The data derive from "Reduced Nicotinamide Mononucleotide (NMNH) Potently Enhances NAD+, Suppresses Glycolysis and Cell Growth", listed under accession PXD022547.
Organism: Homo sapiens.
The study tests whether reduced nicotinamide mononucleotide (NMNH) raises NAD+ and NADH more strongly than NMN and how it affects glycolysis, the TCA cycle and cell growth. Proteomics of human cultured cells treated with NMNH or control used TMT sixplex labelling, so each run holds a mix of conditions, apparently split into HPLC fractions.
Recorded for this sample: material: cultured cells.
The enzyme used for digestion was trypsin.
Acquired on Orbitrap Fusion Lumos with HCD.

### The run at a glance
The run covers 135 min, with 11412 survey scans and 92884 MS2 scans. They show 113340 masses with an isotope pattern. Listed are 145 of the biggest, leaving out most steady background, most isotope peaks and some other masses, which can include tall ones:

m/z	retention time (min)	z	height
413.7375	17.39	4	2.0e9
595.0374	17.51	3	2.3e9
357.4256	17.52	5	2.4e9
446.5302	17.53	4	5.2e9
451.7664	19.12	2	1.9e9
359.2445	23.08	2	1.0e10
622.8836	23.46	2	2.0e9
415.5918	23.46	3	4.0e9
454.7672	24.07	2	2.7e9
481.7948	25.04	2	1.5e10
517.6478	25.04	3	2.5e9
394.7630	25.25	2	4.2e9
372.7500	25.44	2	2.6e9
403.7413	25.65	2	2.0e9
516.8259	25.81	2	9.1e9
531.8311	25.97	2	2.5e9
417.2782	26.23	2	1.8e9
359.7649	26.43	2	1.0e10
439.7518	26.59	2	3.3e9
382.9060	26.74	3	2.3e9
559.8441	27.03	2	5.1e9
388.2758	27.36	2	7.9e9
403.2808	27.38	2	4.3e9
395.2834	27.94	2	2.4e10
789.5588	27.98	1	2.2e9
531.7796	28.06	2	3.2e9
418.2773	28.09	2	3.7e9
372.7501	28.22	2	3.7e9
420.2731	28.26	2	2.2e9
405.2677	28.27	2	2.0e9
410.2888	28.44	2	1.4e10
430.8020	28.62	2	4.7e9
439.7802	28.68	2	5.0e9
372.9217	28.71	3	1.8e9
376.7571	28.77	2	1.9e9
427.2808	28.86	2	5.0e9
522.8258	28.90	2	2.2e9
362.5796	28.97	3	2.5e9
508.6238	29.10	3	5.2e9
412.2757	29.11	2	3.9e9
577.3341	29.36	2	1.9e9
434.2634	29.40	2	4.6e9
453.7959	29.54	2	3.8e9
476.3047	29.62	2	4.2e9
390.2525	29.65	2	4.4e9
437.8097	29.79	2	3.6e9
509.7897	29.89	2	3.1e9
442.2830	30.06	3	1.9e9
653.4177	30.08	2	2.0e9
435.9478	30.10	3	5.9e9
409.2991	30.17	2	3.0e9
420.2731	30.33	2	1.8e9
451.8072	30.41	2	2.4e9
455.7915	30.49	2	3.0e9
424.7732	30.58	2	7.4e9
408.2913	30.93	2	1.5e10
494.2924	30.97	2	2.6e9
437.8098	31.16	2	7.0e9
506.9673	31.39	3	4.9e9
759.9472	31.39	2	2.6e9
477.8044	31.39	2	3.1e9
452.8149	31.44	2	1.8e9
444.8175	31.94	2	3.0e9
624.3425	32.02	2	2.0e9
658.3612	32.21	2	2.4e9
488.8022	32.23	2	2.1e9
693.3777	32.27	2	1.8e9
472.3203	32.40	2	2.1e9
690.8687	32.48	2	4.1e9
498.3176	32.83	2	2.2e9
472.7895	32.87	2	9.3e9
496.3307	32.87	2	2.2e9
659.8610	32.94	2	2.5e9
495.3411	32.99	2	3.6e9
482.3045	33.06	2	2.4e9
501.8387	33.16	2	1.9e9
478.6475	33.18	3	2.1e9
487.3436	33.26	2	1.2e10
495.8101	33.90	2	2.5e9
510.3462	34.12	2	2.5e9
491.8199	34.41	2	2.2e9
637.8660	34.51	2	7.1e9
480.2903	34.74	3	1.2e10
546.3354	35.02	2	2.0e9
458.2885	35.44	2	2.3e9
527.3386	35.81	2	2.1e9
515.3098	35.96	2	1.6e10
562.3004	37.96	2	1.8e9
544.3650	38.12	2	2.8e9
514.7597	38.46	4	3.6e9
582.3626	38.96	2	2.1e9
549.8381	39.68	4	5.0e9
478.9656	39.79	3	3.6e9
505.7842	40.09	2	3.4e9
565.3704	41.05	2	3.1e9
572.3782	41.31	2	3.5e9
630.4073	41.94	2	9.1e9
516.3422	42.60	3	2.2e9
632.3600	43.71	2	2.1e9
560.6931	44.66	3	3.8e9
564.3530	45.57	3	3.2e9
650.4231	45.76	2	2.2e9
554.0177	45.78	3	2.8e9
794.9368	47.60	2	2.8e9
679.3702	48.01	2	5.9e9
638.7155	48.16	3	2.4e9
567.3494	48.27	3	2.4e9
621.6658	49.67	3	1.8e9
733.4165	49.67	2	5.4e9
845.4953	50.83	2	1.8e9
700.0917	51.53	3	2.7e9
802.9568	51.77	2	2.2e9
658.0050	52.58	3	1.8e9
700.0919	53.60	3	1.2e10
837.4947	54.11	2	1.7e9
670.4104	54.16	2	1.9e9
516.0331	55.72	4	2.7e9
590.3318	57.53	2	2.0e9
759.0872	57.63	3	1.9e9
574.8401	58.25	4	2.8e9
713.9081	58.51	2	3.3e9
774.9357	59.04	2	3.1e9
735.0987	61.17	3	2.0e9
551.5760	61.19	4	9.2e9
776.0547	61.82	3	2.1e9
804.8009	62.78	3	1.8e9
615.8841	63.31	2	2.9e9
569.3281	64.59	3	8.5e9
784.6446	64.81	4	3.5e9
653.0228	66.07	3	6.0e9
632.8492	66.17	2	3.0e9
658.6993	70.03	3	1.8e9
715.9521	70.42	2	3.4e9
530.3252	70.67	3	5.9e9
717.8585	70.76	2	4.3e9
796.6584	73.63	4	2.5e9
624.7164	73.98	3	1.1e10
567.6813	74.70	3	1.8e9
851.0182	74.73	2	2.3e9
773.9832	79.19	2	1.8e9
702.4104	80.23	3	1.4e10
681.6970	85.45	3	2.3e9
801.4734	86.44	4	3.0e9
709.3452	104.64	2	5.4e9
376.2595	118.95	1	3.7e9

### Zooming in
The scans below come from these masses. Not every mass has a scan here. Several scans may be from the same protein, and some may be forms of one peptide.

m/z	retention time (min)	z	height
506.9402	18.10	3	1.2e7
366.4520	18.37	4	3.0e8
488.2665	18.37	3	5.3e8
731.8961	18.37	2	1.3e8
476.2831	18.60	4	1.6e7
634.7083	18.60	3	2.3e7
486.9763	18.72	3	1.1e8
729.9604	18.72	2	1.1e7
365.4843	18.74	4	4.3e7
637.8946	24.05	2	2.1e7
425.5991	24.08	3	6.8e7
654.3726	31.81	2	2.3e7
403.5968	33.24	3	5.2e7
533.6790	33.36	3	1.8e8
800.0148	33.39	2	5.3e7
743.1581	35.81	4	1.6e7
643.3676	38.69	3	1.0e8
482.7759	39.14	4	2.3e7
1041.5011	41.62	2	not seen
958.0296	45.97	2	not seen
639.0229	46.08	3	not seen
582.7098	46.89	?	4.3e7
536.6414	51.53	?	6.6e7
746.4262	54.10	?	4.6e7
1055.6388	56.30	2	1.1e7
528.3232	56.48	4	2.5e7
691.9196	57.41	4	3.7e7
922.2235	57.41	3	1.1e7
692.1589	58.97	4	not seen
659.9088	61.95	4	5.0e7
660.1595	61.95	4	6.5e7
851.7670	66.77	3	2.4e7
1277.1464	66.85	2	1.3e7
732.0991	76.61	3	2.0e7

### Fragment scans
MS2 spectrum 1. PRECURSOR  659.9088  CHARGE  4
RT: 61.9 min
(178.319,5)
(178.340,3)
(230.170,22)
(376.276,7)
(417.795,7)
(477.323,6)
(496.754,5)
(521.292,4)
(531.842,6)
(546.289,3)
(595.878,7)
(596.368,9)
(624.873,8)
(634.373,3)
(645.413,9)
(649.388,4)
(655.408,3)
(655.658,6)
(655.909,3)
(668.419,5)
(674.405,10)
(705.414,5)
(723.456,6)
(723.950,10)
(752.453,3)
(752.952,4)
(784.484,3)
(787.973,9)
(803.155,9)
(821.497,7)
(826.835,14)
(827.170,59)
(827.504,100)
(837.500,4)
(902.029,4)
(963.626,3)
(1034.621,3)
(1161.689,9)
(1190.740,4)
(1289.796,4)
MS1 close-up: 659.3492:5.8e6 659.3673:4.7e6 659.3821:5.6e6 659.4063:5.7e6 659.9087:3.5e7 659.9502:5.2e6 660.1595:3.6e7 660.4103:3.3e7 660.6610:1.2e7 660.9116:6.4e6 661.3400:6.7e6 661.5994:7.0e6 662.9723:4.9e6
Interpretation: [TMT6plex]-GFSIAK[TMT6plex]EGVVGAVEK[TMT6plex]TK[TMT6plex] (high)
Assignments:
376.276 y_1+ +K[TMT6plex]
477.323 y_2+ +T
417.795 y_3++ +K[TMT6plex]
963.626 y_4+ +E
1190.740 y_7+ +GAV
595.878 y_7++
1289.796 y_8+ +V
645.413 y_8++
723.456 y_10++ +GV
668.419 y_13+++ +AK[TMT6plex]E
521.292 b_3+ +[TMT6plex]-GFS
634.373 b_4+ +I
705.414 b_5+ +A
531.842 b_6++ +K[TMT6plex]
596.368 b_7++ +E
624.873 b_8++ +G
674.405 b_9++ +V
723.950 b_10++ +V
752.453 b_11++ +G
787.973 b_12++ +A
837.500 b_13++ +V
902.029 b_14++ +E
655.408 precursor-H2O++++
655.658 precursor-NH3++++
230.170 intact tag
655.909 precursor-NH3++++ M+1
752.952 b_11++ M+1

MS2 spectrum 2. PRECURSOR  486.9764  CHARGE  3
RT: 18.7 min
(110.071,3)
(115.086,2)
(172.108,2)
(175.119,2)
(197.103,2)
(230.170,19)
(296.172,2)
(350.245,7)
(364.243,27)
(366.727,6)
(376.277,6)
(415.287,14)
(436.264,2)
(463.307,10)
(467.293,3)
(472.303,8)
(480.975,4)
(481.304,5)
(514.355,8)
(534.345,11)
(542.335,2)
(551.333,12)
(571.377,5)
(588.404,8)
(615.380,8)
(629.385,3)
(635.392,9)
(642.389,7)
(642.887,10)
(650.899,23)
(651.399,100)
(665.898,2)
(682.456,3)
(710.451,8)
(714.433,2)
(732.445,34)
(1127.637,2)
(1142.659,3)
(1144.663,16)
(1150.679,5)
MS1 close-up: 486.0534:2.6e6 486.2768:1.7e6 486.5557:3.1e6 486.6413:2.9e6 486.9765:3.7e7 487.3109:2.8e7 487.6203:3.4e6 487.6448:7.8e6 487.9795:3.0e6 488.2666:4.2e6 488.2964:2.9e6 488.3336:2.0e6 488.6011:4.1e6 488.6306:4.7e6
Interpretation: GK[TMT6plex]VGRPTASK[TMT6plex] (high)
Assignments:
376.277 y_1+ +K[TMT6plex]
463.307 y_2+ +S
534.345 y_3+ +A
635.392 y_4+ +T
732.445 y_5+ +P
366.727 y_5++
415.287 b_2+ +GK[TMT6plex]
514.355 b_3+ +V
571.377 b_4+ +G
364.243 b_5++ +R
714.433 y_5-H2O+
436.264 y_6-NH3++
710.451 b_5-NH3+
480.975 precursor-H2O+++
481.304 precursor-NH3+++
230.170 intact tag

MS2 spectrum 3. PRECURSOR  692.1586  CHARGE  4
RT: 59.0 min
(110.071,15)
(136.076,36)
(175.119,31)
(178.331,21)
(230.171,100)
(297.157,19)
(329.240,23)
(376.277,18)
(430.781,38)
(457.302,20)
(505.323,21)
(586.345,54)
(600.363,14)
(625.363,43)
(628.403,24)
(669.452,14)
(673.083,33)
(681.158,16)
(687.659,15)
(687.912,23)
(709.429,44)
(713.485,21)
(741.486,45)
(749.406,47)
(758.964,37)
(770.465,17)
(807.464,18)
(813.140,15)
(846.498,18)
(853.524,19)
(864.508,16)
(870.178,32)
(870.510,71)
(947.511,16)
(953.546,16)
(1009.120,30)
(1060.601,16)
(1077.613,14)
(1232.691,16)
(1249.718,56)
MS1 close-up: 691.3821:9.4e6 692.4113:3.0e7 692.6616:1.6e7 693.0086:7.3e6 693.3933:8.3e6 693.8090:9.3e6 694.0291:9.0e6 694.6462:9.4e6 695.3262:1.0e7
Interpretation: [TMT6plex]-VQEYPTLK[TMT6plex]VPYETLNK[TMT6plex]R (high)
Assignments:
175.119 y_1+ +R
430.781 y_5++
1249.718 y_8+ +PYE
625.363 y_8++
853.524 y_10++ +K[TMT6plex]V
1009.120 y_13++ +PTL
673.083 y_13+++
813.140 y_16+++ +QEY
329.240 b_1+ +[TMT6plex]-V
457.302 b_2+ +Q
586.345 b_3+ +E
749.406 b_4+ +Y
947.511 b_6+ +PT
1060.601 b_7+ +L
709.429 b_8++ +K[TMT6plex]
758.964 b_9++ +V
953.546 b_12++ +PYE
864.508 b_16+++
1232.691 y_8-NH3+
687.659 precursor-H2O++++
687.912 precursor-NH3++++
669.452 PTLK[TMT6plex] internal
136.076 Y immonium
230.171 intact tag

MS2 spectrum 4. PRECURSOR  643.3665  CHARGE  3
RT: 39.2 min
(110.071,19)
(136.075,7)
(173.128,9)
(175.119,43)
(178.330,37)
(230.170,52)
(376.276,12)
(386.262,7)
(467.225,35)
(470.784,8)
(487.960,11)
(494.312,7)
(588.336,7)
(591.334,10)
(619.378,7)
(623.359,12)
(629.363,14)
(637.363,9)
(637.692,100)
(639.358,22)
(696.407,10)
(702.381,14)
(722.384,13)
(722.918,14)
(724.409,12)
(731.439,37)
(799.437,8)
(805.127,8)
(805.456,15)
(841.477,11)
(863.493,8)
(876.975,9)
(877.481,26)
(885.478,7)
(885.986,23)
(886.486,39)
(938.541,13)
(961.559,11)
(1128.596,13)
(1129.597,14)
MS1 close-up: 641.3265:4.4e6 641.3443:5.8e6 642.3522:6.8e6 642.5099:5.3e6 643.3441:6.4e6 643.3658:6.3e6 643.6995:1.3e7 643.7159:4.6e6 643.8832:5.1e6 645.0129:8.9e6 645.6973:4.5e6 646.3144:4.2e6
Interpretation: [TMT6plex]-VRPMYLK[TMT6plex]DYER (medium)
Assignments:
175.119 y_1+ +R
467.225 y_3+ +YE
722.384 y_9++
731.439 b_8++
877.481 b_10++ +YE
696.407 b_4-NH3+
722.918 b_8-NH3++
637.363 precursor-H2O+++
637.692 precursor-NH3+++
136.075 Y immonium
230.170 intact tag

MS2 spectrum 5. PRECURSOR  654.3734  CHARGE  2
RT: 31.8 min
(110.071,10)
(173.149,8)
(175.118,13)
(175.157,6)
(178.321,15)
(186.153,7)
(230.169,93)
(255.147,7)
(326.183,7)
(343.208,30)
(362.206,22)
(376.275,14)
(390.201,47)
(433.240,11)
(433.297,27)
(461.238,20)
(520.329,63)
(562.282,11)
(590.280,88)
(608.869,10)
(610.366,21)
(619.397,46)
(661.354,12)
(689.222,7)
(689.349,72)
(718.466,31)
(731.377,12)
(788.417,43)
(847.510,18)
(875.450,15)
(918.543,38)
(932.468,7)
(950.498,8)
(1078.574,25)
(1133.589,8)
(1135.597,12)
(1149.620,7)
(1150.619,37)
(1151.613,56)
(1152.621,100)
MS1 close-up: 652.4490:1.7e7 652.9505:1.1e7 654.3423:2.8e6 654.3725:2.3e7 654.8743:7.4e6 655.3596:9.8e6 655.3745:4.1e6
Interpretation: [TMT6plex]-C[Carbamidomethyl]AEVVSGK[TMT6plex] (high)
Assignments:
376.275 y_1+ +K[TMT6plex]
433.297 y_2+ +G
520.329 y_3+ +S
619.397 y_4+ +V
718.466 y_5+ +V
847.510 y_6+ +E
918.543 y_7+ +A
390.201 b_1+ +[TMT6plex]-C[Carbamidomethyl]
461.238 b_2+ +A
590.280 b_3+ +E
689.349 b_4+ +V
788.417 b_5+ +V
875.450 b_6+ +S
932.468 b_7+ +G
362.206 a_1+
433.240 a_2+
562.282 a_3+
661.354 a_4+
230.169 intact tag

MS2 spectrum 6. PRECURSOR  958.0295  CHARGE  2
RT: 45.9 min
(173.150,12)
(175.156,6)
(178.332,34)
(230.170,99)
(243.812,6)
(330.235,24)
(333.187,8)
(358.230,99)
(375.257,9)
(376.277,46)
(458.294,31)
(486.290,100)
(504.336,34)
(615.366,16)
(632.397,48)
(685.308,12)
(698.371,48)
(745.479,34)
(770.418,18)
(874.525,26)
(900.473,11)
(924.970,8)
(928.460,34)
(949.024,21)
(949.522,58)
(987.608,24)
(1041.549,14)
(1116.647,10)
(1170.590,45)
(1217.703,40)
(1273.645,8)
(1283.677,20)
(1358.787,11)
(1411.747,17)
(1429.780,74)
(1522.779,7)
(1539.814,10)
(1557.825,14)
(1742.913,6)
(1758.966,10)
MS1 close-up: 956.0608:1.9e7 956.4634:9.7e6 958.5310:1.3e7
Interpretation: [TMT6plex]-QQPDTELEIQQK[TMT6plex] (high)
Assignments:
376.277 y_1+ +K[TMT6plex]
504.336 y_2+ +Q
632.397 y_3+ +Q
745.479 y_4+ +I
874.525 y_5+ +E
987.608 y_6+ +L
1116.647 y_7+ +E
1217.703 y_8+ +T
1429.780 y_10+ +PD
1557.825 y_11+ +Q
358.230 b_1+ +[TMT6plex]-Q
486.290 b_2+ +Q
698.371 b_4+ +PD
928.460 b_6+ +TE
1041.549 b_7+ +L
1170.590 b_8+ +E
1283.677 b_9+ +I
1411.747 b_10+ +Q
615.366 y_3-NH3+
770.418 y_11-H2O++
1522.779 b_11-NH3+
330.235 a_1+
458.294 a_2+
949.024 precursor-H2O++
949.522 precursor-NH3++
685.308 PDTELE internal
230.170 intact tag

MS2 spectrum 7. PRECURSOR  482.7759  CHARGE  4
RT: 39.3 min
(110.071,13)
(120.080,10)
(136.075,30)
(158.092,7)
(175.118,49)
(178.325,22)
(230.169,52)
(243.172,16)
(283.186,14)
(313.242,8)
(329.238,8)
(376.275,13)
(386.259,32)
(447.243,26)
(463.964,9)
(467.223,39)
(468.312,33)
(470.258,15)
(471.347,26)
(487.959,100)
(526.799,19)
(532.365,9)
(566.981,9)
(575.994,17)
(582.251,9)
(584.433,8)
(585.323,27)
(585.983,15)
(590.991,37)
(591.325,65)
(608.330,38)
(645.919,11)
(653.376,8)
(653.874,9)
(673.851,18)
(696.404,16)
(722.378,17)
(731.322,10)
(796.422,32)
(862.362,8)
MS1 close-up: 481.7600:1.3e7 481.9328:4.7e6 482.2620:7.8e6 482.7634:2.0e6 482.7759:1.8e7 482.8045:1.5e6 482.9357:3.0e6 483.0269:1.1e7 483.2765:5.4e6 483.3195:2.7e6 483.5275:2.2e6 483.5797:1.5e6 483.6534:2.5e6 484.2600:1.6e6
Interpretation: [TMT6plex]-VRPMYLK[TMT6plex]DYER (high)
Assignments:
175.118 y_1+ +R
467.223 y_3+ +YE
582.251 y_4+ +D
470.258 y_5++ +K[TMT6plex]
526.799 y_6++ +L
608.330 y_7++ +Y
673.851 y_8++ +M
722.378 y_9++ +P
329.238 b_1+ +[TMT6plex]-V
243.172 b_2++ +R
487.959 b_8+++
585.323 b_10+++ +YE
158.092 y_1-NH3+
468.312 b_2-NH3+
283.186 b_3-NH3++
696.404 b_4-NH3+
471.347 LK[TMT6plex] internal
136.075 Y immonium
230.169 intact tag

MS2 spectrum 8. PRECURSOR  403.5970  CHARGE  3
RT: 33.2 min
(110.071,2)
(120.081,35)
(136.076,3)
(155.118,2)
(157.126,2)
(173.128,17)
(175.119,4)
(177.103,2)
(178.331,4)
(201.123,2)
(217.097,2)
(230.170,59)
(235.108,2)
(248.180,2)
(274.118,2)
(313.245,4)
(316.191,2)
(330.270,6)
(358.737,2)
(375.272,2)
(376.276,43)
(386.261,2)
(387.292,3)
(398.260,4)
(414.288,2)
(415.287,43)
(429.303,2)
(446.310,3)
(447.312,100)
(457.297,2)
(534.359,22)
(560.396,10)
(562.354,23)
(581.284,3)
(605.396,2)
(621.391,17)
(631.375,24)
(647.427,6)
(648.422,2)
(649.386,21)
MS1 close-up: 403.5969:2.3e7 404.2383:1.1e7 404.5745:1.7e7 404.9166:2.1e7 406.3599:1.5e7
Interpretation: K[TMT6plex]GFSIAK[TMT6plex] (fairly high)
Assignments:
376.276 y_1+ +K[TMT6plex]
447.312 y_2+ +A
560.396 y_3+ +I
647.427 y_4+ +S
415.287 b_2+ +K[TMT6plex]G
562.354 b_3+ +F
649.386 b_4+ +S
429.303 y_2-H2O+
398.260 b_2-NH3+
631.375 b_4-H2O+
316.191 b_4-H2O++
330.270 a_1+
387.292 a_2+
534.359 a_3+
621.391 a_4+
173.128 SI-CO internal
201.123 SI internal
217.097 FS-H2O internal
235.108 FS internal
120.081 F immonium
230.170 intact tag

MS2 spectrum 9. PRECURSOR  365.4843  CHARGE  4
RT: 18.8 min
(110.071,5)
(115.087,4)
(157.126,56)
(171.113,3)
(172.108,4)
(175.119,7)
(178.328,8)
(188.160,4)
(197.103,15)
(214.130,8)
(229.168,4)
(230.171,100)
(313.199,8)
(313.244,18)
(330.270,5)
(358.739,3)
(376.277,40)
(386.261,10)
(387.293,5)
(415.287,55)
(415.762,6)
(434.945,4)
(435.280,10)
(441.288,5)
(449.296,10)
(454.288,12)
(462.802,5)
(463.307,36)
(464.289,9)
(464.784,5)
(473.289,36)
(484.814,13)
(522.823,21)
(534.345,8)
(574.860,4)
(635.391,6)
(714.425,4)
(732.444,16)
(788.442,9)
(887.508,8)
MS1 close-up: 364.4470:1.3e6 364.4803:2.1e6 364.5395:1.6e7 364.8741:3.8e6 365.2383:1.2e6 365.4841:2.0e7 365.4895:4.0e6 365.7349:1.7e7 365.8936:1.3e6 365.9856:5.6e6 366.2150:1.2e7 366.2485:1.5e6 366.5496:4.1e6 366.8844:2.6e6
The same neutral mass as scan 2, in a different charge state and at about the same time. The peaks in common include scan 2's b_2+, y_1+, y_2+, y_3+, y_4+ and y_5+.
Interpretation: GK[TMT6plex]VGRPTASK[TMT6plex] (high)
Assignments:
376.277 y_1+ +K[TMT6plex]
463.307 y_2+ +S
534.345 y_3+ +A
635.391 y_4+ +T
732.444 y_5+ +P
473.289 y_7++ +GR
522.823 y_8++ +V
415.287 b_2+ +GK[TMT6plex]
454.288 b_7-H2O++
387.293 a_2+
214.130 GR internal
313.199 VGR internal
230.171 intact tag

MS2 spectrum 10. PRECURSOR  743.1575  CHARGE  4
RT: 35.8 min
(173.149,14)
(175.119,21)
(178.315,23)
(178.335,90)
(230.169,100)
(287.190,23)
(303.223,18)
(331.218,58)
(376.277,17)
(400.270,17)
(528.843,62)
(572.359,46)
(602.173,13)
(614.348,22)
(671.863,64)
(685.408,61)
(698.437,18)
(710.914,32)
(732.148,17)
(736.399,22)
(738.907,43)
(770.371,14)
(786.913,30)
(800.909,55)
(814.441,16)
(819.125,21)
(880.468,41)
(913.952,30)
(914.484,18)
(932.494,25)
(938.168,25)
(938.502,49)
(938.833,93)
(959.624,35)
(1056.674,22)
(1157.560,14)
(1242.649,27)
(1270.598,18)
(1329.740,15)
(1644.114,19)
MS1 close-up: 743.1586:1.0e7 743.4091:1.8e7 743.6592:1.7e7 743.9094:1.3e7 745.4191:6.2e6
Interpretation: [TMT6plex]-TPSPK[TMT6plex]EEDEEPESPPEK[TMT6plex]K[TMT6plex] (high)
Assignments:
376.277 y_1+ +K[TMT6plex]
959.624 y_4+ +PEK[TMT6plex]
1056.674 y_5+ +P
528.843 y_5++
572.359 y_6++ +S
685.408 y_8++ +PE
814.441 y_10++ +EE
880.468 y_17+++
331.218 b_1+ +[TMT6plex]-T
614.348 b_7++
671.863 b_8++ +D
736.399 b_9++ +E
800.909 b_10++ +E
913.952 b_12++ +PE
303.223 a_1+
400.270 a_2+
738.907 precursor-NH3++++
230.169 intact tag

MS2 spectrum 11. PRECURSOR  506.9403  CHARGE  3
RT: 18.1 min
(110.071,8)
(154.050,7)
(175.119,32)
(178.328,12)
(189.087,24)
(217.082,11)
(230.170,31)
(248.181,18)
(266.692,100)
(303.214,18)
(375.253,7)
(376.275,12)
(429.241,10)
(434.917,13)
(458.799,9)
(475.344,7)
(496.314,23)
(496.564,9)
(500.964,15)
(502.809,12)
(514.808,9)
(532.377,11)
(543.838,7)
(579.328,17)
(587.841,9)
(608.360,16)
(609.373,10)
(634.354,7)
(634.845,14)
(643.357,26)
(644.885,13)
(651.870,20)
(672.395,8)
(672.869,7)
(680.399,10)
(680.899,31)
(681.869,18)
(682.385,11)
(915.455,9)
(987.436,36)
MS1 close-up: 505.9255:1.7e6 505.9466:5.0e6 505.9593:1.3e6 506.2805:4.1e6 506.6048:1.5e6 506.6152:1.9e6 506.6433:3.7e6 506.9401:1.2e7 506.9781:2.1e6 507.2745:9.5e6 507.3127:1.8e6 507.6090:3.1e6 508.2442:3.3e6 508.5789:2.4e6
Interpretation: SEQEELRDK[TMT6plex]R (high)
Assignments:
175.119 y_1+ +R
532.377 y_2+ +K[TMT6plex]
266.692 y_2++
458.799 y_5++ +LRD
587.841 y_7++ +EE
651.870 y_8++ +Q
434.917 y_8+++
217.082 b_2+ +SE
987.436 b_8+
514.808 y_6-NH3++
579.328 y_7-NH3++
643.357 y_8-NH3++
189.087 a_2+
230.170 intact tag

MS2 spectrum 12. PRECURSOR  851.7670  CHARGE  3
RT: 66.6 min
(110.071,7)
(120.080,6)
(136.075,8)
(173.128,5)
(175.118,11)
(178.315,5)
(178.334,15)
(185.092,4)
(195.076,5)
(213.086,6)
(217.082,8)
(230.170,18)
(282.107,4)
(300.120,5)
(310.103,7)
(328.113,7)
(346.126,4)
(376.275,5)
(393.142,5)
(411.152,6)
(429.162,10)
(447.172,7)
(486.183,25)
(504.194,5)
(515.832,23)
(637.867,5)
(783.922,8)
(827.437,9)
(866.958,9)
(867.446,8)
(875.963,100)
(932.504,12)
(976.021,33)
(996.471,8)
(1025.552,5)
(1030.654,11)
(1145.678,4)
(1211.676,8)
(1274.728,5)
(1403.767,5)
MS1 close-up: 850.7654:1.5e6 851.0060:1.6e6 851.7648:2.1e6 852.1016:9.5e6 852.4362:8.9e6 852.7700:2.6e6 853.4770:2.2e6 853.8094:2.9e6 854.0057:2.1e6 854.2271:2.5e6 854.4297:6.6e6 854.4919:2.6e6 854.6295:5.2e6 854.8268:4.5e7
Interpretation: [Acetyl]-STDTGVSLPSYEEDQGSK[TMT6plex]LIR (high)
Assignments:
175.118 y_1+ +R
1030.654 y_7+
515.832 y_7++
1145.678 y_8+ +D
1274.728 y_9+ +E
637.867 y_9++
1403.767 y_10+ +E
783.922 y_11++ +Y
827.437 y_12++ +S
875.963 y_13++ +P
932.504 y_14++ +L
976.021 y_15++ +S
1025.552 y_16++ +V
346.126 b_3+ +[Acetyl]-STD
447.172 b_4+ +T
504.194 b_5+ +G
866.958 y_13-H2O++
867.446 y_13-NH3++
213.086 b_2-H2O+
328.113 b_3-H2O+
429.162 b_4-H2O+
486.183 b_5-H2O+
185.092 PS internal
217.082 TD internal
136.075 Y immonium
230.170 intact tag

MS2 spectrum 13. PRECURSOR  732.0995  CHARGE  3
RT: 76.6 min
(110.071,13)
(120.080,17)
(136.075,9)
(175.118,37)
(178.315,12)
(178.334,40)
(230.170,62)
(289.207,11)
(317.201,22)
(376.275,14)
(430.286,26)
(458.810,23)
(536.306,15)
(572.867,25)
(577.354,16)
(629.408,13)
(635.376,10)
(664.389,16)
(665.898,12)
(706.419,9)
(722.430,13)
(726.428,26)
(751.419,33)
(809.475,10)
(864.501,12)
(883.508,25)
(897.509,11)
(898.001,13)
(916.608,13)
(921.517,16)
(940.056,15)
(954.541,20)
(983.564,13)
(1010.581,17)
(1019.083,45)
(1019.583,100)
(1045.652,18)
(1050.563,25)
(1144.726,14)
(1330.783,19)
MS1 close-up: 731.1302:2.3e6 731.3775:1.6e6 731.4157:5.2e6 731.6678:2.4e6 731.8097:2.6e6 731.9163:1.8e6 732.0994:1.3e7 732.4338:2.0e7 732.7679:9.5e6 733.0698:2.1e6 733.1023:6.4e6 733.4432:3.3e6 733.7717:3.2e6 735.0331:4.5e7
Interpretation: [TMT6plex]-SLFSSIGEVESAK[TMT6plex]LIR (high)
Assignments:
175.118 y_1+ +R
916.608 y_6+
458.810 y_6++
1045.652 y_7+ +E
1144.726 y_8+ +V
572.867 y_8++
1330.783 y_10+ +GE
665.898 y_10++
722.430 y_11++ +I
809.475 y_13++ +SS
317.201 b_1+ +[TMT6plex]-S
430.286 b_2+ +L
577.354 b_3+ +F
664.389 b_4+ +S
751.419 b_5+ +S
864.501 b_6+ +I
921.517 b_7+ +G
1050.563 b_8+ +E
897.509 b_13++
1010.581 b_15++ +LI
289.207 a_1+
726.428 precursor-NH3+++
120.080 F immonium
230.170 intact tag

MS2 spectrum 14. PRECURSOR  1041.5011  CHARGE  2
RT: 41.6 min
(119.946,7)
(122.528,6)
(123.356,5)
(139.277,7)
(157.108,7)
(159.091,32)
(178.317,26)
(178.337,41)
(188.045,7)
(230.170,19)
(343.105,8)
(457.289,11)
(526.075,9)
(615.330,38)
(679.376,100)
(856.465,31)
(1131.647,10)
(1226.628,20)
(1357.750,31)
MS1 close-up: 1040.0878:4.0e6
Interpretation: no peptide assigned

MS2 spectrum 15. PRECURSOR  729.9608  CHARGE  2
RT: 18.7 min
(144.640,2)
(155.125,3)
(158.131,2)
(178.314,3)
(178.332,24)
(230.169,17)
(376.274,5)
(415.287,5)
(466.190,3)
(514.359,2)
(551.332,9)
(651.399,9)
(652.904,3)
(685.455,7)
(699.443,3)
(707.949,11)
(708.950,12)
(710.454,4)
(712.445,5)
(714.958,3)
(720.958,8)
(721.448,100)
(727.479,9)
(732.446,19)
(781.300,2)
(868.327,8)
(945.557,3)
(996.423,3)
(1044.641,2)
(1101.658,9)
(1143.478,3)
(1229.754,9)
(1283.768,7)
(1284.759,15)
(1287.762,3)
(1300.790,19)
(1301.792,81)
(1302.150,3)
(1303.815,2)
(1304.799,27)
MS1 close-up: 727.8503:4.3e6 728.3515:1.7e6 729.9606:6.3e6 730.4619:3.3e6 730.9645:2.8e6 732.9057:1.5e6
Same neutral mass as scan 2, in a different charge state and at about the same time. Shared peaks include that scan's b_2+, b_3+, y_1+ and y_5+.
Interpretation: GK[TMT6plex]VGRPTASK[TMT6plex] (low)
Assignments:
376.274 y_1+ +K[TMT6plex]
732.446 y_5+
945.557 y_7+ +GR
1044.641 y_8+ +V
415.287 b_2+ +GK[TMT6plex]
514.359 b_3+ +V
727.479 b_5+ +GR
710.454 b_5-NH3+
720.958 precursor-H2O++
721.448 precursor-NH3++
230.169 intact tag

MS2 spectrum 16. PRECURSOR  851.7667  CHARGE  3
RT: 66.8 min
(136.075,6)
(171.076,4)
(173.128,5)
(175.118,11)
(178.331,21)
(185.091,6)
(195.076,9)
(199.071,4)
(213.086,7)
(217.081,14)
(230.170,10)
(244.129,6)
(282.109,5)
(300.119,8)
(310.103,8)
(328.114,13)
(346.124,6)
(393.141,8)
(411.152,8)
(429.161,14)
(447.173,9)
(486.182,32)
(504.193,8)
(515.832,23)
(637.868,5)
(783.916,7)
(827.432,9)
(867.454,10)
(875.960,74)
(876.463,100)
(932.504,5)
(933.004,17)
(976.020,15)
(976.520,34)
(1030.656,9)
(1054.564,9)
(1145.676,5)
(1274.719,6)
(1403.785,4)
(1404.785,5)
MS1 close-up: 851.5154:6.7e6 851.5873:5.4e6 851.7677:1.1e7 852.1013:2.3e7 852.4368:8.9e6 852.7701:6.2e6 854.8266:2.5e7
Same precursor as scan 12 and at about the same time. The peaks in common include scan 12's y_9+, y_9++, y_10+, y_11++, y_12++, y_13++, y_14++ and y_15++.
Interpretation: [Acetyl]-STDTGVSLPSYEEDQGSK[TMT6plex]LIR (high)
Assignments:
175.118 y_1+ +R
1030.656 y_7+
515.832 y_7++
1145.676 y_8+ +D
1274.719 y_9+ +E
637.868 y_9++
1403.785 y_10+ +E
783.916 y_11++ +Y
827.432 y_12++ +S
875.960 y_13++ +P
932.504 y_14++ +L
976.020 y_15++ +S
346.124 b_3+ +[Acetyl]-STD
447.173 b_4+ +T
504.193 b_5+ +G
867.454 y_13-NH3++
213.086 b_2-H2O+
328.114 b_3-H2O+
429.161 b_4-H2O+
486.182 b_5-H2O+
185.091 PS internal
199.071 TD-H2O internal
217.081 TD internal
244.129 GVS internal
136.075 Y immonium
230.170 intact tag
876.463 y_13++ M+1
976.520 y_15++ M+1
1404.785 y_10+ M+1

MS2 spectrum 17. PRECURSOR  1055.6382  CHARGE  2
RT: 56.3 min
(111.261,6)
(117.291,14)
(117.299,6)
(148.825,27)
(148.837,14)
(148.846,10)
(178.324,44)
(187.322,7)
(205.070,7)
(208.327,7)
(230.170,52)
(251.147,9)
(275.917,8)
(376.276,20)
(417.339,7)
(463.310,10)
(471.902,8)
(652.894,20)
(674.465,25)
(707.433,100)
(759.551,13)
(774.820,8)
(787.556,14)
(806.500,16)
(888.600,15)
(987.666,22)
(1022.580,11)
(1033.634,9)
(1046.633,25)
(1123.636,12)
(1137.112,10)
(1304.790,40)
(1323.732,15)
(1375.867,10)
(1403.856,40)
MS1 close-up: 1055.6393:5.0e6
Interpretation: [TMT6plex]-SK[TMT6plex]ITVTSEVPFSK[TMT6plex] (high)
Assignments:
376.276 y_1+ +K[TMT6plex]
463.310 y_2+ +S
707.433 y_4+ +PF
806.500 y_5+ +V
1022.580 y_7+ +SE
1123.636 y_8+ +T
1323.732 y_10+ +TV
674.465 b_2+ +[TMT6plex]-SK[TMT6plex]
787.556 b_3+ +I
888.600 b_4+ +T
987.666 b_5+ +V
1304.790 b_8+ +TSE
652.894 b_8++
1403.856 b_9+ +V
759.551 a_3+
1375.867 a_9+
1046.633 precursor-H2O++
230.170 intact tag

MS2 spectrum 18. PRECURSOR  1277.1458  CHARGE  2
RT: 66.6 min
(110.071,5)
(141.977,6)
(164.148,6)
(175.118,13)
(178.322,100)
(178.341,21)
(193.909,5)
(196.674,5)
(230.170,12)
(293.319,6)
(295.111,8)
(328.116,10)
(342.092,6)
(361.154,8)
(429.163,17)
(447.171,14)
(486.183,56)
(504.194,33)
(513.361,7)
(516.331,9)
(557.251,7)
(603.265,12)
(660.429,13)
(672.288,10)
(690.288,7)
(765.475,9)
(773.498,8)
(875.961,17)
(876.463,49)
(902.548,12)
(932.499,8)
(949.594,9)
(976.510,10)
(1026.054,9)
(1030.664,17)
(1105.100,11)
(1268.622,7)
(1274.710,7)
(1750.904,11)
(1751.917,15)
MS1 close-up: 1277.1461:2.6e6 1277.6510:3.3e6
The same neutral mass as scan 16, in a different charge state and at about the same time. Shared peaks include scan 16's b_4+, b_5+, y_1+, y_7+, y_9+, y_13++ and y_14++.
Interpretation: [Acetyl]-STDTGVSLPSYEEDQGSK[TMT6plex]LIR (fairly high)
Assignments:
175.118 y_1+ +R
1030.664 y_7+
1274.710 y_9+ +ED
1750.904 y_13+
875.961 y_13++
932.499 y_14++ +L
447.171 b_4+
504.194 b_5+ +G
603.265 b_6+ +V
690.288 b_7+ +S
328.116 b_3-H2O+
429.163 b_4-H2O+
486.183 b_5-H2O+
672.288 b_7-H2O+
1268.622 precursor-NH3++
230.170 intact tag
1751.917 y_13+ M+1

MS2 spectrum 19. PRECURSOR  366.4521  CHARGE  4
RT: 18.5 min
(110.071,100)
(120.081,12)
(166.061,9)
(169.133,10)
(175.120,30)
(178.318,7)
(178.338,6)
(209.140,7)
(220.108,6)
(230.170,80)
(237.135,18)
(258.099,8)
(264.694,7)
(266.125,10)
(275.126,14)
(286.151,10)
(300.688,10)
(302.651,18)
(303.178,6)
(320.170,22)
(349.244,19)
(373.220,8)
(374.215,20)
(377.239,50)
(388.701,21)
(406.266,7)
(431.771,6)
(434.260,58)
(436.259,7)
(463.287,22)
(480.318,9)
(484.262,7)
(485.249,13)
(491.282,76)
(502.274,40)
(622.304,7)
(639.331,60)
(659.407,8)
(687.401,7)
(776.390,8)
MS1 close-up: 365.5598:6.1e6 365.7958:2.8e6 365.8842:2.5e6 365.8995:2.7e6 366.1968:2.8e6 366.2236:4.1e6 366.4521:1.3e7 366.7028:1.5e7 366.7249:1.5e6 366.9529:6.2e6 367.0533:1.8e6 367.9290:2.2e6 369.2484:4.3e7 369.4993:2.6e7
Interpretation: [TMT6plex]-FGGPVHHQAQR (high)
Assignments:
175.120 y_1+ +R
303.178 y_2+ +Q
374.215 y_3+ +A
502.274 y_4+ +Q
639.331 y_5+ +H
320.170 y_5++
776.390 y_6+ +H
388.701 y_6++
377.239 b_1+ +[TMT6plex]-F
434.260 b_2+ +G
491.282 b_3+ +G
687.401 b_5+ +PV
286.151 y_2-NH3+
484.262 y_4-H2O+
485.249 y_4-NH3+
622.304 y_5-NH3+
349.244 a_1+
406.266 a_2+
463.287 a_3+
659.407 a_5+
209.140 VH-CO internal
237.135 VH internal
266.125 HQ internal
275.126 HH internal
110.071 H immonium
120.081 F immonium
230.170 intact tag

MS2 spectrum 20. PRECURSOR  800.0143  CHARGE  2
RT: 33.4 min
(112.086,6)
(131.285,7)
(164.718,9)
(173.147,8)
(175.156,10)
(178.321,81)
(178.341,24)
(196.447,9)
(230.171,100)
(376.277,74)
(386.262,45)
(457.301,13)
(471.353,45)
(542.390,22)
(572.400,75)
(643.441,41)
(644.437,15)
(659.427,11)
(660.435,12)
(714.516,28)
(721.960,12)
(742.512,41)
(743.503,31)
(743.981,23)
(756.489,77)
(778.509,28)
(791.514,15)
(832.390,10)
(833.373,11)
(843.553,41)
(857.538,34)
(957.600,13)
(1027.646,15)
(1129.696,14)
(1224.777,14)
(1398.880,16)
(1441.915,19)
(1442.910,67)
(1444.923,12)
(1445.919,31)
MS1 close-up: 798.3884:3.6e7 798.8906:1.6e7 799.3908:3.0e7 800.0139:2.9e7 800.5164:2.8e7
Interpretation: LK[TMT6plex]ATVTPSPVK[TMT6plex] (high)
Assignments:
376.277 y_1+ +K[TMT6plex]
572.400 y_3+ +PV
659.427 y_4+ +S
756.489 y_5+ +P
857.538 y_6+ +T
471.353 b_2+ +LK[TMT6plex]
542.390 b_3+ +A
643.441 b_4+ +T
742.512 b_5+ +V
843.553 b_6+ +T
1027.646 b_8+ +PS
714.516 a_5+
791.514 precursor-NH3++
230.171 intact tag

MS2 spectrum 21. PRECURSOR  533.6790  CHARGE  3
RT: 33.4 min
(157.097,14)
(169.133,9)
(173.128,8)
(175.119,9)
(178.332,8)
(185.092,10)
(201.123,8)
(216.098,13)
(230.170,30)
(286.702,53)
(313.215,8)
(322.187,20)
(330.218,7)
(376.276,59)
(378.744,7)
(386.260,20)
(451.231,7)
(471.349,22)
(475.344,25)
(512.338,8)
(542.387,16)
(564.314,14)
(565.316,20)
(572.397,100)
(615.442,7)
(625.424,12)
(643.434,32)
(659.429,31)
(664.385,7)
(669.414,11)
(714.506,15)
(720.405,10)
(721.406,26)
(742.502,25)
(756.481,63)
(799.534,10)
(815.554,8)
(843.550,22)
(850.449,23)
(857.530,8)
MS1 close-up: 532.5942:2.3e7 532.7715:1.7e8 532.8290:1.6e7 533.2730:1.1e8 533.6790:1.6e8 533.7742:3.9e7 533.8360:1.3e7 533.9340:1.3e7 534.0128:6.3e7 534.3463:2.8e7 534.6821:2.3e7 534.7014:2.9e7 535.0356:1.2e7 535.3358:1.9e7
Same neutral mass as scan 20, at another charge and at about the same time. Recurring here: scan 20's b_4+, b_5+, b_6+, y_1+, y_3+, y_4+, y_5+ and y_6+.
Interpretation: LK[TMT6plex]ATVTPSPVK[TMT6plex] (high)
Assignments:
376.276 y_1+ +K[TMT6plex]
475.344 y_2+ +V
572.397 y_3+ +P
286.702 y_3++
659.429 y_4+ +S
330.218 y_4++
756.481 y_5+ +P
378.744 y_5++
857.530 y_6+ +T
471.349 b_2+ +LK[TMT6plex]
542.387 b_3+ +A
643.434 b_4+ +T
742.502 b_5+ +V
843.550 b_6+ +T
625.424 b_4-H2O+
313.215 b_4-H2O++
615.442 a_4+
714.506 a_5+
815.554 a_6+
157.097 PS-CO internal
173.128 TV-CO internal
185.092 PS internal
201.123 TV internal
230.170 intact tag

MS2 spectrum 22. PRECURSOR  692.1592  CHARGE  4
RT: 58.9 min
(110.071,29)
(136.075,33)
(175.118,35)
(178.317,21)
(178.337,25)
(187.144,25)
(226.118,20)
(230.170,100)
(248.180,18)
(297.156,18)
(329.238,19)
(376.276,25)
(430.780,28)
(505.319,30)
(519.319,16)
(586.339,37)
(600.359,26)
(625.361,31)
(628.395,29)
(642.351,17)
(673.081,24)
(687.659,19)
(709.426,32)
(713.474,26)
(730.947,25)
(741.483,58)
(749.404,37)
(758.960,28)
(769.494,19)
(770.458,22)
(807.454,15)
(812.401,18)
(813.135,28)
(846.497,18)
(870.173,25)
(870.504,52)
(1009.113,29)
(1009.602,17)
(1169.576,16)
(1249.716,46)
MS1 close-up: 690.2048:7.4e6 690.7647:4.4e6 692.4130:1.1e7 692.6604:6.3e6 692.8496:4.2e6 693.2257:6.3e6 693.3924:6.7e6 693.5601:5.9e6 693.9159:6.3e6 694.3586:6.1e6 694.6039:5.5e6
Same precursor as scan 3 and at about the same time. Shared peaks include scan 3's b_9++, y_1+, y_5++, y_8+, y_8++, y_13++, y_13+++ and y_16+++.
Interpretation: [TMT6plex]-VQEYPTLK[TMT6plex]VPYETLNK[TMT6plex]R (high)
Assignments:
175.118 y_1+ +R
430.780 y_5++
1249.716 y_8+ +PYE
625.361 y_8++
1009.113 y_13++
673.081 y_13+++
813.135 y_16+++ +QEY
329.238 b_1+ +[TMT6plex]-V
586.339 b_3+ +QE
749.404 b_4+ +Y
709.426 b_8++
758.960 b_9++ +V
687.659 precursor-H2O++++
136.075 Y immonium
230.170 intact tag

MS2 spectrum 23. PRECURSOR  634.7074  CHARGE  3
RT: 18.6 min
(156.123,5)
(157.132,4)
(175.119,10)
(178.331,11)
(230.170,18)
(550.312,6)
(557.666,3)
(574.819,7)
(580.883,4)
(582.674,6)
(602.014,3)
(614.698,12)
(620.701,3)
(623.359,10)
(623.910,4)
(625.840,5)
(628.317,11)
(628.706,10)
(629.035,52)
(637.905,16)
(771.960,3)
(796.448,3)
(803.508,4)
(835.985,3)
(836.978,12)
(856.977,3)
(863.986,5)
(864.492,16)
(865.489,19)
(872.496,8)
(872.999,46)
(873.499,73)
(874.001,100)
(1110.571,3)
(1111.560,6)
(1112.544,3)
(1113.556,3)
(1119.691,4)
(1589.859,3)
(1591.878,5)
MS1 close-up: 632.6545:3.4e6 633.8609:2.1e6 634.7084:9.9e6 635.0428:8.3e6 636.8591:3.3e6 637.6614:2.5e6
Interpretation: [TMT6plex]-SK[TMT6plex]EK[TMT6plex]NPGNQGR (high)
Assignments:
175.119 y_1+ +R
628.317 y_6+
550.312 y_8++ +K[TMT6plex]N
803.508 b_3+ +[TMT6plex]-SK[TMT6plex]E
580.883 b_4++ +K[TMT6plex]
637.905 b_5++ +N
771.960 b_8++ +PGN
835.985 b_9++ +Q
864.492 b_10++ +G
628.706 precursor-H2O+++
629.035 precursor-NH3+++
230.170 intact tag

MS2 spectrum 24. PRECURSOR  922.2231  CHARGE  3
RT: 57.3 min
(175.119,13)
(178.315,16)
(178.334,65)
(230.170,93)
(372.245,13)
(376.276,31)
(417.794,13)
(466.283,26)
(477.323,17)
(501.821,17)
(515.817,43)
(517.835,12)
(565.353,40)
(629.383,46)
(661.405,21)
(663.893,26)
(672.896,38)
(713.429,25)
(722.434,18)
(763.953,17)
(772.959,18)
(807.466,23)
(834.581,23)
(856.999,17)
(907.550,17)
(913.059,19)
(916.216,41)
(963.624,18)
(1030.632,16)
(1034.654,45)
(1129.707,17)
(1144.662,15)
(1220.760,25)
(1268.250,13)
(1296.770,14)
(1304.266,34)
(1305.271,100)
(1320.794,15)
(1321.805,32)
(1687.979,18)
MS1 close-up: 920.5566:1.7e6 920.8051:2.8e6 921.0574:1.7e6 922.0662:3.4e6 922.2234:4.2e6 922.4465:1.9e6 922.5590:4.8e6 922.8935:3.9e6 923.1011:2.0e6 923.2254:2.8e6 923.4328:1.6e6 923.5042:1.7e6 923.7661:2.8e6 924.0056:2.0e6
Interpretation: [TMT6plex]-TK[TMT6plex]ENVVQSVTSVAEK[TMT6plex]TK[TMT6plex] (high)
Assignments:
376.276 y_1+ +K[TMT6plex]
477.323 y_2+ +T
834.581 y_3+ +K[TMT6plex]
417.794 y_3++
963.624 y_4+ +E
1034.654 y_5+ +A
517.835 y_5++
1220.760 y_7+ +SV
1321.805 y_8+ +T
661.405 y_8++
466.283 b_4++
1030.632 b_5+ +V
515.817 b_5++
1129.707 b_6+ +V
565.353 b_6++
629.383 b_7++ +Q
672.896 b_8++ +S
722.434 b_9++ +V
772.959 b_10++ +T
1144.662 b_15++
663.893 b_8-H2O++
713.429 b_9-H2O++
763.953 b_10-H2O++
807.466 b_11-H2O++
856.999 b_12-H2O++
916.216 precursor-H2O+++
230.170 intact tag

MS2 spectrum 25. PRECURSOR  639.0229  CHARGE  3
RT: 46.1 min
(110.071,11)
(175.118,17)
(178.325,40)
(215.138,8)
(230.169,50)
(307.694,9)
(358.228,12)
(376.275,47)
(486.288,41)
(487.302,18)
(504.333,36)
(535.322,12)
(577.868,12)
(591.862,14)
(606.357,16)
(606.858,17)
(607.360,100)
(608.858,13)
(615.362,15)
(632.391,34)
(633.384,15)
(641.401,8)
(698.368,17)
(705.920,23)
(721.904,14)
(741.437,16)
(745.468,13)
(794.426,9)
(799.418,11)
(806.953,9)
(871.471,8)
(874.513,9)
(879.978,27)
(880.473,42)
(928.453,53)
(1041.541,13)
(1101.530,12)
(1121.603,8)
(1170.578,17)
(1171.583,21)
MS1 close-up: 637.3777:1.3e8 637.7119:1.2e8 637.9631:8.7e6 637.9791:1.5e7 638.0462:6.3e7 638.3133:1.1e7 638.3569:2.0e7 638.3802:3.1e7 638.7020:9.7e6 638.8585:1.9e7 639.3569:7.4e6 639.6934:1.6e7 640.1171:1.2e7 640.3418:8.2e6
Same neutral mass as scan 6, in a different charge state and at about the same time. Recurring here: scan 6's b_6+, b_7+, b_8+, y_1+, y_2+, y_3+, y_4+ and y_5+.
Interpretation: [TMT6plex]-QQPDTELEIQQK[TMT6plex] (high)
Assignments:
376.275 y_1+ +K[TMT6plex]
504.333 y_2+ +Q
632.391 y_3+ +Q
745.468 y_4+ +I
874.513 y_5+ +E
358.228 b_1+ +[TMT6plex]-Q
486.288 b_2+ +Q
698.368 b_4+ +PD
799.418 b_5+ +T
928.453 b_6+ +E
1041.541 b_7+ +L
1170.578 b_8+ +E
487.302 y_2-NH3+
615.362 y_3-NH3+
230.169 intact tag
1171.583 b_8+ M+1

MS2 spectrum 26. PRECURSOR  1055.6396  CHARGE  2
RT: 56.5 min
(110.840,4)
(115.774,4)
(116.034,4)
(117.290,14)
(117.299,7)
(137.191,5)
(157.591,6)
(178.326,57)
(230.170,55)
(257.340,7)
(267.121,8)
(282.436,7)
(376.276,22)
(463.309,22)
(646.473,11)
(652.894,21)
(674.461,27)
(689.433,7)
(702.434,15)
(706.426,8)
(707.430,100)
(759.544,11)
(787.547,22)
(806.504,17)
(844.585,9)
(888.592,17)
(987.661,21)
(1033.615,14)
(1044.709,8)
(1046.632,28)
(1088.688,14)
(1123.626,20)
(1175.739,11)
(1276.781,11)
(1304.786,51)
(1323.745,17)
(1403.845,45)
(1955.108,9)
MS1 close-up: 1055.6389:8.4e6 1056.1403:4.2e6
Same precursor as scan 17 and at about the same time. The peaks in common include scan 17's b_8++, b_9+, y_1+, y_2+, y_4+, y_5+, y_8+ and y_10+.
Interpretation: [TMT6plex]-SK[TMT6plex]ITVTSEVPFSK[TMT6plex] (high)
Assignments:
376.276 y_1+ +K[TMT6plex]
463.309 y_2+ +S
707.430 y_4+ +PF
806.504 y_5+ +V
1123.626 y_8+ +TSE
1323.745 y_10+ +TV
674.461 b_2+ +[TMT6plex]-SK[TMT6plex]
787.547 b_3+ +I
888.592 b_4+ +T
987.661 b_5+ +V
1175.739 b_7+ +TS
1304.786 b_8+ +E
652.894 b_8++
1403.845 b_9+ +V
702.434 b_9++
646.473 a_2+
759.544 a_3+
1046.632 precursor-H2O++
230.170 intact tag

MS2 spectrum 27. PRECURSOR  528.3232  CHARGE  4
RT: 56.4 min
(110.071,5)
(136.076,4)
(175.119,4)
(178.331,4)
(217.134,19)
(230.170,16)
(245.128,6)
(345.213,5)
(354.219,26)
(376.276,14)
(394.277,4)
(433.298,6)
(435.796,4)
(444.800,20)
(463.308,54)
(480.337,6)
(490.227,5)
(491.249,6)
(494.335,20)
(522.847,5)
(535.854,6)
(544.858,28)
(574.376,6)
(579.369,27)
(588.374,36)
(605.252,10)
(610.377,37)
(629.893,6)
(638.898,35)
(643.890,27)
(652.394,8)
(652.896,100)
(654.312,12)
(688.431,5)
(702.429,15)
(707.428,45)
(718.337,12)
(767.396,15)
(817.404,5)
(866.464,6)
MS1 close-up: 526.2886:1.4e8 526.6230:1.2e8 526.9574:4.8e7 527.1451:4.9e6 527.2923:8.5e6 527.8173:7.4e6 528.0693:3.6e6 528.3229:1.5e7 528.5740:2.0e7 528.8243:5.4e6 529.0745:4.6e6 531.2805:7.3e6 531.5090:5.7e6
Same neutral mass as scan 26, at another charge and at about the same time. Shared peaks include that scan's b_8++, b_9++, y_1+, y_2+ and y_4+.
Interpretation: [TMT6plex]-SK[TMT6plex]ITVTSEVPFSK[TMT6plex] (high)
Assignments:
376.276 y_1+ +K[TMT6plex]
463.308 y_2+ +S
610.377 y_3+ +F
707.428 y_4+ +P
354.219 y_4++
394.277 b_3++ +[TMT6plex]-SK[TMT6plex]I
444.800 b_4++ +T
494.335 b_5++ +V
544.858 b_6++ +T
588.374 b_7++ +S
652.896 b_8++ +E
702.429 b_9++ +V
345.213 y_4-H2O++
435.796 b_4-H2O++
535.854 b_6-H2O++
579.369 b_7-H2O++
643.890 b_8-H2O++
217.134 PF-CO internal
245.128 PF internal
230.170 intact tag
Likely co-fragmented peptide: [TMT6plex]-C[Carbamidomethyl]TYLVLDEADR [z=3] - y_1+ 175.119, y_4+ 490.227, b_2+ 491.249, y_5+ 605.252, b_3+ 654.312, y_6+ 718.337, b_4+ 767.396, y_7+ 817.404, b_5+ 866.464

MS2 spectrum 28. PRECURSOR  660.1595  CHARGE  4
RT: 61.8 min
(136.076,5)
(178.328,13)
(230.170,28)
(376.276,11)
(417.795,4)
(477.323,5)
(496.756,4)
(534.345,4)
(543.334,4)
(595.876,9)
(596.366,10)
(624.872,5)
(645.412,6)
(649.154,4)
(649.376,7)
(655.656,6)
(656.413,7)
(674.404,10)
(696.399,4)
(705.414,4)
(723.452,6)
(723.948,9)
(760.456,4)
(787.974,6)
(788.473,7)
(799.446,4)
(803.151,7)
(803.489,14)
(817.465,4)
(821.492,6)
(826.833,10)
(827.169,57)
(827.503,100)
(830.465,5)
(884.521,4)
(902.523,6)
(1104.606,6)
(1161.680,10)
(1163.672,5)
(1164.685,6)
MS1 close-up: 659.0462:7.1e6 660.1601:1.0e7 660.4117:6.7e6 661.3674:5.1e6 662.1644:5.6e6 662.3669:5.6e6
Interpretation: [TMT6plex]-GFSIAK[TMT6plex]EGVVGAVEK[TMT6plex]TK[TMT6plex] selected as M+1 (high)
Assignments:
376.276 y_1+ +K[TMT6plex]
477.323 y_2+ +T
417.795 y_3++ +K[TMT6plex]
595.876 y_7++
645.412 y_8++ +V
723.452 y_10++ +GV
705.414 b_5+
596.366 b_7++ +K[TMT6plex]E
624.872 b_8++ +G
674.404 b_9++ +V
723.948 b_10++ +V
787.974 b_12++ +GA
655.656 precursor-NH3++++
230.170 intact tag
788.473 b_12++ M+1

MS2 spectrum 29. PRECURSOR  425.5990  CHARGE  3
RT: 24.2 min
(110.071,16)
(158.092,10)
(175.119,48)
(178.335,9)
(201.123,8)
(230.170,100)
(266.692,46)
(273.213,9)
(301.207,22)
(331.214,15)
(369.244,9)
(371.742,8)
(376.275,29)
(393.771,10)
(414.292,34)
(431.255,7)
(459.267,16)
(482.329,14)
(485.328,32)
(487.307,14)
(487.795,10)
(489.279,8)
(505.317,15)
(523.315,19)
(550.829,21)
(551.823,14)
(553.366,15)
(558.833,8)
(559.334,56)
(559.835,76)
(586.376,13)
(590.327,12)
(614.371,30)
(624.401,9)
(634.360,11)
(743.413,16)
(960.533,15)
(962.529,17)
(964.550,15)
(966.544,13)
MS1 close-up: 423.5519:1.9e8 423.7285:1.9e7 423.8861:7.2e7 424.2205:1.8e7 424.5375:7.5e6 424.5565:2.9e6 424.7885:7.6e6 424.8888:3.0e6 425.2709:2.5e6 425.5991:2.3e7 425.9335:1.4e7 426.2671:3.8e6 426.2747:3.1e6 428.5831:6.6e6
Interpretation: [TMT6plex]-AIAEEK[TMT6plex]R (fairly high)
Assignments:
175.119 y_1+ +R
266.692 y_2++ +K[TMT6plex]
331.214 y_3++ +E
431.255 y_5++ +AE
487.795 y_6++ +I
301.207 b_1+ +[TMT6plex]-A
414.292 b_2+ +I
485.328 b_3+ +A
614.371 b_4+ +E
743.413 b_5+ +E
158.092 y_1-NH3+
273.213 a_1+
586.376 a_4+
230.170 intact tag

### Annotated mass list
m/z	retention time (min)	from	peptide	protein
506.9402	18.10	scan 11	SEQEELRDK[TMT6plex]R	KRI1
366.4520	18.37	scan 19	[TMT6plex]-FGGPVHHQAQR	ELAVL1
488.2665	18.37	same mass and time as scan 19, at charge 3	[TMT6plex]-FGGPVHHQAQR	ELAVL1
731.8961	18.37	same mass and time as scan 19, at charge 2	[TMT6plex]-FGGPVHHQAQR	ELAVL1
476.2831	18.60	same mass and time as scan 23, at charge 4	[TMT6plex]-SK[TMT6plex]EK[TMT6plex]NPGNQGR	MIA3
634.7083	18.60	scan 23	[TMT6plex]-SK[TMT6plex]EK[TMT6plex]NPGNQGR	MIA3
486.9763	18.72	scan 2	GK[TMT6plex]VGRPTASK[TMT6plex]	NUCKS1
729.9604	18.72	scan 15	GK[TMT6plex]VGRPTASK[TMT6plex] (uncertain)	NUCKS1, if the peptide is right
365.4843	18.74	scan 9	GK[TMT6plex]VGRPTASK[TMT6plex]	NUCKS1
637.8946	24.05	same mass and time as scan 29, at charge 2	[TMT6plex]-AIAEEK[TMT6plex]R	MIA3
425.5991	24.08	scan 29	[TMT6plex]-AIAEEK[TMT6plex]R	MIA3
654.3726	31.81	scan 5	[TMT6plex]-C[Carbamidomethyl]AEVVSGK[TMT6plex]	IARS2
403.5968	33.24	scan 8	K[TMT6plex]GFSIAK[TMT6plex]	SNCG
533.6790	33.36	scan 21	LK[TMT6plex]ATVTPSPVK[TMT6plex]	NUCKS1
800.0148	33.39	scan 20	LK[TMT6plex]ATVTPSPVK[TMT6plex]	NUCKS1
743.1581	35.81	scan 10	[TMT6plex]-TPSPK[TMT6plex]EEDEEPESPPEK[TMT6plex]K[TMT6plex]	NUCKS1
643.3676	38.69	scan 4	[TMT6plex]-VRPMYLK[TMT6plex]DYER (uncertain)	KRI1, if the peptide is right
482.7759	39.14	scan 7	[TMT6plex]-VRPMYLK[TMT6plex]DYER	KRI1
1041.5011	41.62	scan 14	no label	-
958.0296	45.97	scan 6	[TMT6plex]-QQPDTELEIQQK[TMT6plex]	IARS2
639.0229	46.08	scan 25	[TMT6plex]-QQPDTELEIQQK[TMT6plex]	IARS2
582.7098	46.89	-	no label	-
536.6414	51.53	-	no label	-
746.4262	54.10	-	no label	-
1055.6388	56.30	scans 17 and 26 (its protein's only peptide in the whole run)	[TMT6plex]-SK[TMT6plex]ITVTSEVPFSK[TMT6plex]	RPL22 (rests on one peptide)
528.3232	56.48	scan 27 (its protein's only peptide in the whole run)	[TMT6plex]-SK[TMT6plex]ITVTSEVPFSK[TMT6plex]	RPL22 (rests on one peptide)
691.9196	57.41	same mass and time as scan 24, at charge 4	[TMT6plex]-TK[TMT6plex]ENVVQSVTSVAEK[TMT6plex]TK[TMT6plex]	SNCG
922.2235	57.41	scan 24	[TMT6plex]-TK[TMT6plex]ENVVQSVTSVAEK[TMT6plex]TK[TMT6plex]	SNCG
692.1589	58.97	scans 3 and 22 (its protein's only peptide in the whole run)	[TMT6plex]-VQEYPTLK[TMT6plex]VPYETLNK[TMT6plex]R	MAEA (rests on one peptide)
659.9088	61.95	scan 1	[TMT6plex]-GFSIAK[TMT6plex]EGVVGAVEK[TMT6plex]TK[TMT6plex]	SNCG
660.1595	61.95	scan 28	[TMT6plex]-GFSIAK[TMT6plex]EGVVGAVEK[TMT6plex]TK[TMT6plex] selected as M+1	SNCG
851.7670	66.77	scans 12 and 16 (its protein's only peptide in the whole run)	[Acetyl]-STDTGVSLPSYEEDQGSK[TMT6plex]LIR	HIGD1A (rests on one peptide)
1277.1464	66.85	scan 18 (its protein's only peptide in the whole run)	[Acetyl]-STDTGVSLPSYEEDQGSK[TMT6plex]LIR	HIGD1A (rests on one peptide)
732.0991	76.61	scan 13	[TMT6plex]-SLFSSIGEVESAK[TMT6plex]LIR	ELAVL1

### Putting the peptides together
- Scans 1, 8, 24 and 28: 3 peptides of Gamma-synuclein (SNCG, O76070). These scans cover residues 6-23 and 44-60 of its 127 residues.
- Scans 2, 9, 10, 20 and 21: 3 peptides of Nuclear ubiquitous casein and cyclin-dependent kinase substrate 1 (NUCKS1, Q9H1E3). These scans cover residues 174-184, 187-196 and 202-219 of its 243 residues. Scan 15 may belong here too.
- Scans 5, 6 and 25: 2 peptides of Isoleucine--tRNA ligase, mitochondrial (IARS2, Q9NSE4). These scans cover residues 79-90 and 1005-1012 of its 1012 residues.
- Scans 7 and 11: 2 peptides of Protein KRI1 homolog (KRI1, Q8N9T8). These scans cover residues 110-120 and 562-571 of its 703 residues. Scan 4 may belong here too.
- Scans 13 and 19: 2 peptides of ELAV-like protein 1 (ELAVL1, Q15717). These scans cover residues 38-53 and 207-217 of its 326 residues.
- Scans 23 and 29: 2 peptides of Transport and Golgi organization protein 1 homolog (MIA3, Q5JRA6). These scans cover residues 742-752 and 1611-1617 of its 1907 residues.